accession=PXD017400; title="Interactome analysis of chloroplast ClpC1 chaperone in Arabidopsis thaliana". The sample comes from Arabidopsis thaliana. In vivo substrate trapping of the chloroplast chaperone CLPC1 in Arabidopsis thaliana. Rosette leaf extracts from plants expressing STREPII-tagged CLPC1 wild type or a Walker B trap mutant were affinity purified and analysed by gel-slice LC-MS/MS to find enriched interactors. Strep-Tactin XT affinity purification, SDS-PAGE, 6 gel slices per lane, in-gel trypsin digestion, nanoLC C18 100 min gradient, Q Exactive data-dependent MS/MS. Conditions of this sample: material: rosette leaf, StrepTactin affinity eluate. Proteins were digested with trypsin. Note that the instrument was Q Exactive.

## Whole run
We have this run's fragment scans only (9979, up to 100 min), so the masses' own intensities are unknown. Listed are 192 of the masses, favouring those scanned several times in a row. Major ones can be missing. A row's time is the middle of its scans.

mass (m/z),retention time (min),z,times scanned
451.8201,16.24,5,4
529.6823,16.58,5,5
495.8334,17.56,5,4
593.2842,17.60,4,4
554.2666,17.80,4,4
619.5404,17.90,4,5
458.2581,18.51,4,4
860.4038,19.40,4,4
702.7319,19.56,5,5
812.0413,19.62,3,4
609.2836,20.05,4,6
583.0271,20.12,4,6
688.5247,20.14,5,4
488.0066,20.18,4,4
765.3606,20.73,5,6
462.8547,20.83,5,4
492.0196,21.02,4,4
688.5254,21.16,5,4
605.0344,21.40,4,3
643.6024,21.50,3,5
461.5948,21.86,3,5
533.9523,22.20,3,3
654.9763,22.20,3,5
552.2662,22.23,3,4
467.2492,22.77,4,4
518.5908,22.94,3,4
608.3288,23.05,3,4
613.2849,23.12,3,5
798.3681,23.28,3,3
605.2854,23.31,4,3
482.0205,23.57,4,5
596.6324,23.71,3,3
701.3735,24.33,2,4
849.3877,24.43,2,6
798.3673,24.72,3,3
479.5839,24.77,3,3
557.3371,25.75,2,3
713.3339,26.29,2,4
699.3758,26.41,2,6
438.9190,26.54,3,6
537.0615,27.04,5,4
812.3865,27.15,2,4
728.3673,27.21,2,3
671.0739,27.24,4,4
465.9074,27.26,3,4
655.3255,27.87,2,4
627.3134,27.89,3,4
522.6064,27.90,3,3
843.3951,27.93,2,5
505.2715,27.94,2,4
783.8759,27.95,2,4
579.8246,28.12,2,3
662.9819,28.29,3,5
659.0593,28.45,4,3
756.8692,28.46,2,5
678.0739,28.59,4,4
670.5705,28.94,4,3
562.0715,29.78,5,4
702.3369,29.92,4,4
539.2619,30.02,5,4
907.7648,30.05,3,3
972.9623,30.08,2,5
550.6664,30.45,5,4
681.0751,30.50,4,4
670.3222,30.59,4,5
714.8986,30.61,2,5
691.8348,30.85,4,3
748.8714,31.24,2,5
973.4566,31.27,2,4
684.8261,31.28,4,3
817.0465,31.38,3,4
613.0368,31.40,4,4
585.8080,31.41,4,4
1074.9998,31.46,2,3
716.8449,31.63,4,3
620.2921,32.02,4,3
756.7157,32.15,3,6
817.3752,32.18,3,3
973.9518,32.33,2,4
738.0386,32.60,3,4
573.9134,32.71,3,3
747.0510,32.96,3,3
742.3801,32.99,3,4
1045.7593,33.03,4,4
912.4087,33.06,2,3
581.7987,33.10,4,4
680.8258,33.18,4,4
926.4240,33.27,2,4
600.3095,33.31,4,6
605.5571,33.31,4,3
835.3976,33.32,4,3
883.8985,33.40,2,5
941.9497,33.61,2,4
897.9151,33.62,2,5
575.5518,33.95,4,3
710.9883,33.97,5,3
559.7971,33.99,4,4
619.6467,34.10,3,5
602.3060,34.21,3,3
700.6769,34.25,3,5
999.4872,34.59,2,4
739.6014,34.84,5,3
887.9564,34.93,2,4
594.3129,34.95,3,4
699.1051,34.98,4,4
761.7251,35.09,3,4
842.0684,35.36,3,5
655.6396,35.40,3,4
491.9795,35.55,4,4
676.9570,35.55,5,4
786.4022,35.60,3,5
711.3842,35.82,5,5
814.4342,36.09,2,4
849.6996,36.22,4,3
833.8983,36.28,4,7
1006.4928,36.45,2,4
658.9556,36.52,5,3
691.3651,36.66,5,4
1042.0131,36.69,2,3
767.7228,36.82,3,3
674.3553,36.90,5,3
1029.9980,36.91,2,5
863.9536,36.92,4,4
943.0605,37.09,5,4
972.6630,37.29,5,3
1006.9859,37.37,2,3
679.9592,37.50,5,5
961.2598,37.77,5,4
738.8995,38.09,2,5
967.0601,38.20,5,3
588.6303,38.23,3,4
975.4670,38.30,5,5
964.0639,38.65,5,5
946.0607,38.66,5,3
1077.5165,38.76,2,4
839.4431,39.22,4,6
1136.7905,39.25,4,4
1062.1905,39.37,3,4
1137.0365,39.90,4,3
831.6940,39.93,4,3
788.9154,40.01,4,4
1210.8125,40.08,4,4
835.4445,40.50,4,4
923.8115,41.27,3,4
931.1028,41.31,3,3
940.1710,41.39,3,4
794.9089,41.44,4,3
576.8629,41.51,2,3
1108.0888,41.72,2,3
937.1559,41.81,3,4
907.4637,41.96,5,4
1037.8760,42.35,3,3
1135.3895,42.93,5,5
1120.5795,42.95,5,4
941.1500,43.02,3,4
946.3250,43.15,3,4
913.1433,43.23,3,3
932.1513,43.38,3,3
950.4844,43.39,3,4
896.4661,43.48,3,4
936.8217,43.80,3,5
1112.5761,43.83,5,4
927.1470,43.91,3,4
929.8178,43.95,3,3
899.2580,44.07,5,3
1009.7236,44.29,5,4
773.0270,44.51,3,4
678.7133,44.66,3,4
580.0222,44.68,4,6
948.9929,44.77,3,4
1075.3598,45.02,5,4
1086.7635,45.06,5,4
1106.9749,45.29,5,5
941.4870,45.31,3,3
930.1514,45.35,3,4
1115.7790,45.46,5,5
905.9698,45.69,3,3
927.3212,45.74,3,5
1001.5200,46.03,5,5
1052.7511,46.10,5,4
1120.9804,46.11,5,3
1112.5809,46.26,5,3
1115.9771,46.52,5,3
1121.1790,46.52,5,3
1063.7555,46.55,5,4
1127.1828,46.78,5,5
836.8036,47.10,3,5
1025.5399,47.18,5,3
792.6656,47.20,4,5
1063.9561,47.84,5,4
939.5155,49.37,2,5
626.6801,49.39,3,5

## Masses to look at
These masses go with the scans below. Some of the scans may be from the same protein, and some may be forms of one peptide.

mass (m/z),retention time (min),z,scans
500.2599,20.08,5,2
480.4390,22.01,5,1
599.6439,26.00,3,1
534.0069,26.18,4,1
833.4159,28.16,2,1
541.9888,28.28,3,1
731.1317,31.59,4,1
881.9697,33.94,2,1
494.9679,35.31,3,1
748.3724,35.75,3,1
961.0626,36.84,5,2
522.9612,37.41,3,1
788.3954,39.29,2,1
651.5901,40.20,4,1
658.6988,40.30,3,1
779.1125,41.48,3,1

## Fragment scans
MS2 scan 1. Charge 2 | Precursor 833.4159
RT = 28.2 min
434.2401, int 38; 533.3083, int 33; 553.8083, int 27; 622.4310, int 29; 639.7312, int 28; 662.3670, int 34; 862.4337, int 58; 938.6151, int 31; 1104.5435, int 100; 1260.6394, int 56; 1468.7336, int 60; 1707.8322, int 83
Ranked matches:
1) IEYGVNQAEEVC[+71.0371]IK	0.40
Protein: NAD(P)H-quinone oxidoreductase subunit J, chloroplastic (ndhJ, P56754), if the peptide is right
Matched peaks: 434.2401 -> y3, 533.3083 -> y4, 662.3670 -> y5, 862.4337 -> y7, 1104.5435 -> y9, 1260.6394 -> y11

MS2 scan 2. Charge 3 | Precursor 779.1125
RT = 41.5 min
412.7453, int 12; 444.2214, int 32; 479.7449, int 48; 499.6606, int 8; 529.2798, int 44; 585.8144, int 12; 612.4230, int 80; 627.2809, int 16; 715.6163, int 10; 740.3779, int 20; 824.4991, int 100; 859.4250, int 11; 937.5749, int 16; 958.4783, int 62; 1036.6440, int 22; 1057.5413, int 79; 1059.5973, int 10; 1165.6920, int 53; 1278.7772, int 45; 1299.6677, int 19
Ranked matches:
1) RGGSPGDLFAVIEVIPDPVLKR	0.90
Protein: Uncharacterized protein (C24_LOCUS20762, A0A5S9Y0X2)
Matched peaks: 412.7453 -> y7++, 444.2214 -> b9++, 479.7449 -> b10++, 529.2798 -> b11++, 585.8144 -> b12++, 612.4230 -> y5, 627.2809 -> b7, 740.3779 -> b8, 824.4991 -> y7, 937.5749 -> y8, 958.4783 -> b10, 1036.6440 -> y9, 1057.5413 -> b11, 1165.6920 -> y10, 1278.7772 -> y11, 1299.6677 -> b13

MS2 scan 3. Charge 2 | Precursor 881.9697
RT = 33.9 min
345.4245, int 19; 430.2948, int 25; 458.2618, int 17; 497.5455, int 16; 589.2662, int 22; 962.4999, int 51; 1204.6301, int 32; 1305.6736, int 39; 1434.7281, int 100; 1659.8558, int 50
Ranked matches:
1) SKIETELSGIC[+57.0215]DGILK	0.90
Protein: 14-3-3-like protein GF14 omega (GRF2, Q01525)
Matched peaks: 458.2618 -> b4, 962.4999 -> y9, 1204.6301 -> y11, 1305.6736 -> y12, 1434.7281 -> y13

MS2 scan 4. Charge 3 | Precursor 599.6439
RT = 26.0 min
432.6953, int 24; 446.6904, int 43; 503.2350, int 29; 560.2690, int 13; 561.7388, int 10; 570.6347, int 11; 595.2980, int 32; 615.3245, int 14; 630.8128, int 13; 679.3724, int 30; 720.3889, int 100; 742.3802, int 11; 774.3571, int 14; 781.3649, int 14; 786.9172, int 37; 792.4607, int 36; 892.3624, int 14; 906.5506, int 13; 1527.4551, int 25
Ranked matches:
1) SHLE[+14.0157]NC[+57.0215]HLLAAINYK	0.35
Protein: Large ribosomal subunit protein uL10c (RPL10, Q9FY50), if the peptide is right
Matched peaks: 446.6904 -> b7++, 503.2350 -> b8++, 570.6347 -> y14+++, 595.2980 -> b10++, 630.8128 -> b11++, 679.3724 -> y6, 786.9172 -> y13++, 792.4607 -> y7, 892.3624 -> b7

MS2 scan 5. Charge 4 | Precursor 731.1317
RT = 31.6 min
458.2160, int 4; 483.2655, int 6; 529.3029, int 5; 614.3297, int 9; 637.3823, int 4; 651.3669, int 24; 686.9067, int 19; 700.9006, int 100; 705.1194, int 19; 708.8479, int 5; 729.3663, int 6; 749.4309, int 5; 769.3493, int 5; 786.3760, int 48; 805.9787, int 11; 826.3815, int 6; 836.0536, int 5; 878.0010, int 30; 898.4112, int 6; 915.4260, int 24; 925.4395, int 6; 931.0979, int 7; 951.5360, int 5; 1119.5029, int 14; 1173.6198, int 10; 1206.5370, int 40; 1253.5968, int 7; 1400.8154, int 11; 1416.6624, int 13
Ranked matches: unknown

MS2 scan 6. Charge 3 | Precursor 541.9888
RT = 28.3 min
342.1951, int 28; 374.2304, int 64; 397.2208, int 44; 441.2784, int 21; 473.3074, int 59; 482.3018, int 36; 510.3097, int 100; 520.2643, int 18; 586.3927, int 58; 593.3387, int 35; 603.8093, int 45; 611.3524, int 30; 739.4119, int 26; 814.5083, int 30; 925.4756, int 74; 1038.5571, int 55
Ranked matches:
1) KGGPGITQADLLVINK	0.99
Protein: Urease accessory protein G (UREG, O64700)
Matched peaks: 397.2208 -> b5, 473.3074 -> y4, 510.3097 -> b6, 586.3927 -> y5, 593.3387 -> b7-H2O, 611.3524 -> b7, 739.4119 -> b8, 814.5083 -> y7, 925.4756 -> b10, 1038.5571 -> b11

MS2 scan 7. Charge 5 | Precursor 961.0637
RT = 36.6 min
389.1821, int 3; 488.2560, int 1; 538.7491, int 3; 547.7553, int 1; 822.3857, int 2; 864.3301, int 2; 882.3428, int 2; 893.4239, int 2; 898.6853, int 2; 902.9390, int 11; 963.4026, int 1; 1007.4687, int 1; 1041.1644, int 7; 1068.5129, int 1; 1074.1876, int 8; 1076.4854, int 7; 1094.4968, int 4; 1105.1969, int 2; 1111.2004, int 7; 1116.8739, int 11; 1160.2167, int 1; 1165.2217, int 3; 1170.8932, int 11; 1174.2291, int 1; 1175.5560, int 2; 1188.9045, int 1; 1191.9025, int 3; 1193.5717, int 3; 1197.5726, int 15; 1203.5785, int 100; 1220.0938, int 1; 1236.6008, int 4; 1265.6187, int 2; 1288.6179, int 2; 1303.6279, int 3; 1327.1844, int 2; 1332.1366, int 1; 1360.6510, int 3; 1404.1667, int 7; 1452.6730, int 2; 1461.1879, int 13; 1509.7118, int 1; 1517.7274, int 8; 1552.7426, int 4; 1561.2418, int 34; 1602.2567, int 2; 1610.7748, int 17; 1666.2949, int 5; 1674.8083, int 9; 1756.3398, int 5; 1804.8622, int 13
Ranked matches: unidentified

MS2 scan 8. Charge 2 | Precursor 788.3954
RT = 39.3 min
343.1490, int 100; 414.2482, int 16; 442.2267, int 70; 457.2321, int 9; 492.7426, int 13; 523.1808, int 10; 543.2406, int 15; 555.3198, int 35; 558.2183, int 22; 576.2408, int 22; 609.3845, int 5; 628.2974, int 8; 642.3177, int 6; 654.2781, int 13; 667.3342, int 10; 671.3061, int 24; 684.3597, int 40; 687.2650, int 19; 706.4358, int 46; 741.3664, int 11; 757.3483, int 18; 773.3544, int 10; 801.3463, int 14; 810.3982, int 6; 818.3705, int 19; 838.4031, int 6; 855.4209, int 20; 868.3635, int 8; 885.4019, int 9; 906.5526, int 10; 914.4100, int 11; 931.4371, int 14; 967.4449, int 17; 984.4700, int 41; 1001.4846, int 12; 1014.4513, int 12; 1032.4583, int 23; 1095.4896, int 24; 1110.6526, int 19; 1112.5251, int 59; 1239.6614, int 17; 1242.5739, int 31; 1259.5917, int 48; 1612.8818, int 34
Ranked matches: no peptide assigned

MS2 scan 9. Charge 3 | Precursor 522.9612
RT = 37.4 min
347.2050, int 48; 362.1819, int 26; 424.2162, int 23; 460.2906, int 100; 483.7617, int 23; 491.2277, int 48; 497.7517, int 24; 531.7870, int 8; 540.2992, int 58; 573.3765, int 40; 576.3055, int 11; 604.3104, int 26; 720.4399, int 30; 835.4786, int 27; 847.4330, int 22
Ranked matches:
1) [-17.0265]-QIHEIKDFLLTAR	0.99
Protein: Large ribosomal subunit protein eL38z/eL38y (RPL38A, O22860)
Matched peaks: 347.2050 -> y3, 362.1819 -> b3, 424.2162 -> b7++, 460.2906 -> y4, 491.2277 -> b4, 497.7517 -> b8++, 573.3765 -> y5, 604.3104 -> b5, 720.4399 -> y6, 835.4786 -> y7, 847.4330 -> b7

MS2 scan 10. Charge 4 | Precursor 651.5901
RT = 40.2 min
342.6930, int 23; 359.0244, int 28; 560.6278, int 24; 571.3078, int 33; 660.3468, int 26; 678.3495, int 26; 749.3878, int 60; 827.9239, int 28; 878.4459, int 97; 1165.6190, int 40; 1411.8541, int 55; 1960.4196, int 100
Ranked matches:
1) DKYSLAAVTNDIFTKEDGEFLVK	0.60
Protein: Urease accessory protein G (UREG, O64700), if the peptide is right
Matched peaks: 678.3495 -> b6, 749.3878 -> b7, 827.9239 -> y14++, 878.4459 -> y15++, 1165.6190 -> y10

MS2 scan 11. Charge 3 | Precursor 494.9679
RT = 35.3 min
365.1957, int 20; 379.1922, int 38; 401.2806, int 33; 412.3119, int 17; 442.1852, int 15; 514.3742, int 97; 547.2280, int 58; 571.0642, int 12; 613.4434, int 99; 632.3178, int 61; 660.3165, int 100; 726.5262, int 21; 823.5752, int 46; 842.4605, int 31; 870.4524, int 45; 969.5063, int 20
Ranked matches:
1) SR[+14.0157]EC[+57.0215]LPLVLIIR	0.60
2) SRE[+14.0157]C[+57.0215]LPLVLIIR	0.25
The doubt is over which residue is modified.
Protein: Small ribosomal subunit protein eS4z (RPS4A, Q93VH9) (or a close relative)
Matched peaks for the first candidate: 379.1922 -> b6++, 401.2806 -> y3, 514.3742 -> y4, 547.2280 -> b4, 613.4434 -> y5, 632.3178 -> a5, 660.3165 -> b5, 726.5262 -> y6, 823.5752 -> y7, 842.4605 -> a7, 870.4524 -> b7, 969.5063 -> b8

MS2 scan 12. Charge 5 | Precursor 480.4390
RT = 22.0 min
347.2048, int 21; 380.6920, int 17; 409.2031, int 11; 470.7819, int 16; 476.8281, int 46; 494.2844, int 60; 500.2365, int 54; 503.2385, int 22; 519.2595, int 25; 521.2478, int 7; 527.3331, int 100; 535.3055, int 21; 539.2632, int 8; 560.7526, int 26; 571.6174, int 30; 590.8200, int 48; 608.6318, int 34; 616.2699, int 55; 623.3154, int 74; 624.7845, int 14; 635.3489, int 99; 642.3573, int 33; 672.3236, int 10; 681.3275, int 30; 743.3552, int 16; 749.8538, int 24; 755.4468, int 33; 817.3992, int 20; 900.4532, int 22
Ranked matches:
1) HKGSFETIHIQDSTGHEFATR	0.99
Protein: Small ribosomal subunit protein eS4z (RPS4A, Q93VH9) (or a close relative)
Matched peaks: 347.2048 -> y3, 380.6920 -> y6++, 409.2031 -> y7++, 476.8281 -> prec-H2O^5, 500.2365 -> y13+++, 503.2385 -> y9++, 519.2595 -> b9++, 539.2632 -> b5-H2O, 560.7526 -> y10++, 571.6174 -> y15+++, 616.2699 -> y11-NH3++, 623.3154 -> y5, 624.7845 -> y11++, 672.3236 -> y12-H2O++, 681.3275 -> y12++, 743.3552 -> y6-NH3, 749.8538 -> y13++, 817.3992 -> y7, 900.4532 -> b8

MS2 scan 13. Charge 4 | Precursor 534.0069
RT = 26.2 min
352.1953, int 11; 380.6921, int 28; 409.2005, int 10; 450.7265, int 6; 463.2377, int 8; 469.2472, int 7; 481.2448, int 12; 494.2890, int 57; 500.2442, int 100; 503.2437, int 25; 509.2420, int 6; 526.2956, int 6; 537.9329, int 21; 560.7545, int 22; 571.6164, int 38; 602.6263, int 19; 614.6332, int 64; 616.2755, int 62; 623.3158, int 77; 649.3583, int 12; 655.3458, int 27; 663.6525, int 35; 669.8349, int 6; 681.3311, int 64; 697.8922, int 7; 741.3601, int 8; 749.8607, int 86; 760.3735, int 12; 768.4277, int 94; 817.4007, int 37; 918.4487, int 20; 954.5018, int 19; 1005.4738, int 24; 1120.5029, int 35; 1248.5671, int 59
Against scan 12, the neutral mass is about 265.16 Da lighter. Recurring here: scan 12's y7, y7++, y9++, y10++, y12++, y13++, y13+++ and y15+++.
Ranked matches:
1) GSFETIHIQDSTGHEFATR	0.99
Protein: Small ribosomal subunit protein eS4z (RPS4A, Q93VH9) (or a close relative)
Matched peaks: 380.6921 -> y6++, 409.2005 -> y7++, 450.7265 -> y8-H2O++, 481.2448 -> internal ETIH, 500.2442 -> y13+++, 503.2437 -> y9++, 537.9329 -> y14+++, 560.7545 -> y10++, 571.6164 -> y15+++, 614.6332 -> y16+++, 616.2755 -> y11-NH3++, 623.3158 -> y5, 663.6525 -> y17+++, 681.3311 -> y12++, 749.8607 -> y13++, 760.3735 -> y6, 817.4007 -> y7, 918.4487 -> y8, 1005.4738 -> y9, 1120.5029 -> y10, 1248.5671 -> y11

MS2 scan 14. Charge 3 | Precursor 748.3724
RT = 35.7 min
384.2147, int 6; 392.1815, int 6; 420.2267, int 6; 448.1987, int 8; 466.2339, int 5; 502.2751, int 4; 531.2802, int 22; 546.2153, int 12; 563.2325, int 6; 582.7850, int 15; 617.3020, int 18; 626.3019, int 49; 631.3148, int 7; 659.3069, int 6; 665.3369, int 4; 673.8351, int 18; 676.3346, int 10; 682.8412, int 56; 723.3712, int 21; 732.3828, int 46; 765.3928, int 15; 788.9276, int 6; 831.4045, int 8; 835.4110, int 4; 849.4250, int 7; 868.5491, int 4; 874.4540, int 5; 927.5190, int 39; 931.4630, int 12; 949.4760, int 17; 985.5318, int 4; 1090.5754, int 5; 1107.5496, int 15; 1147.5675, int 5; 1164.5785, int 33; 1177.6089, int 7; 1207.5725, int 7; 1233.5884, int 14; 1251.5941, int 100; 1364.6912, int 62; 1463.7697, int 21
Ranked matches:
1) M[+15.9949]AAYTC[+57.0215]TSRPPISIRSEMR	0.30
Matched peaks: no assignments

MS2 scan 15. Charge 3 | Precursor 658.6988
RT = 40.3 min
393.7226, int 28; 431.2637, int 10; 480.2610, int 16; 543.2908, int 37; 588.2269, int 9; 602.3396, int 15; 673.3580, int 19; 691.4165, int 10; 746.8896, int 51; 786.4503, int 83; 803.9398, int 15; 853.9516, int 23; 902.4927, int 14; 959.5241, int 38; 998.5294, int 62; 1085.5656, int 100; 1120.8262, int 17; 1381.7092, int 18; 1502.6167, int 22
Ranked matches:
1) GLPTLFFISPDPSKDAIR	0.90
Protein: Thioredoxin-like protein CITRX, chloroplastic (CITRX, Q9M7X9)
Matched peaks: 393.7226 -> y7++, 543.2908 -> y10++, 673.3580 -> y12++, 746.8896 -> y13++, 786.4503 -> y7, 853.9516 -> y15++, 902.4927 -> y16++, 998.5294 -> y9, 1085.5656 -> y10

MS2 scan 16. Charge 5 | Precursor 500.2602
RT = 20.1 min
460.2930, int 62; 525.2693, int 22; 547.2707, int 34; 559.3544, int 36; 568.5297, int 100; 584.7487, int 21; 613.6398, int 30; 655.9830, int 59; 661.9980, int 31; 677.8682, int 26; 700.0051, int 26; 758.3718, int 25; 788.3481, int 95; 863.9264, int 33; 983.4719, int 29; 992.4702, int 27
Ranked matches:
1) IISSIEQKEESRGNDDHVTAIR	0.60
Protein: 14-3-3-like protein GF14 omega (GRF2, Q01525), if the peptide is right
Matched peaks: 460.2930 -> y4, 559.3544 -> y5, 661.9980 -> y17+++, 863.9264 -> y15++, 983.4719 -> y17-H2O++, 992.4702 -> y17++

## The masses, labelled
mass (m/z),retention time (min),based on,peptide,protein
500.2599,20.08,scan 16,IISSIEQKEESRGNDDHVTAIR (uncertain),"GRF2, if the peptide is right"
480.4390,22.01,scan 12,HKGSFETIHIQDSTGHEFATR,RPS4A (or a close relative)
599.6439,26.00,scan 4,SHLE[+14.0157]NC[+57.0215]HLLAAINYK (only a guess),"RPL10, if the peptide is right"
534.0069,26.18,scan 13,GSFETIHIQDSTGHEFATR,RPS4A (or a close relative)
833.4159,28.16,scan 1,IEYGVNQAEEVC[+71.0371]IK (only a guess),"ndhJ, if the peptide is right"
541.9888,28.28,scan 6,KGGPGITQADLLVINK,UREG
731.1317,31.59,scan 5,no label,-
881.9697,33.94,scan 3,SKIETELSGIC[+57.0215]DGILK,GRF2
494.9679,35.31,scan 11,SR[+14.0157]EC[+57.0215]LPLVLIIR (site uncertain),RPS4A (or a close relative)
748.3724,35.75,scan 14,M[+15.9949]AAYTC[+57.0215]TSRPPISIRSEMR (only a guess),-
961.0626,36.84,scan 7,no label,-
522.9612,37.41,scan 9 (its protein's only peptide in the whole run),[-17.0265]-QIHEIKDFLLTAR,RPL38A (rests on one peptide)
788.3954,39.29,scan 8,no label,-
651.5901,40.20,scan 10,DKYSLAAVTNDIFTKEDGEFLVK (uncertain),"UREG, if the peptide is right"
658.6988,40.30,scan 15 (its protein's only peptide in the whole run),GLPTLFFISPDPSKDAIR,CITRX (rests on one peptide)
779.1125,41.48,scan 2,RGGSPGDLFAVIEVIPDPVLKR,Uncharacterized protein (A0A5S9Y0X2)

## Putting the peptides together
- Scans 11, 12 and 13: 3 peptides of Small ribosomal subunit protein eS4z (RPS4A, Q93VH9). These scans cover residues 38-49 and 201-221 of its 261 residues. Each could also come from a close relative.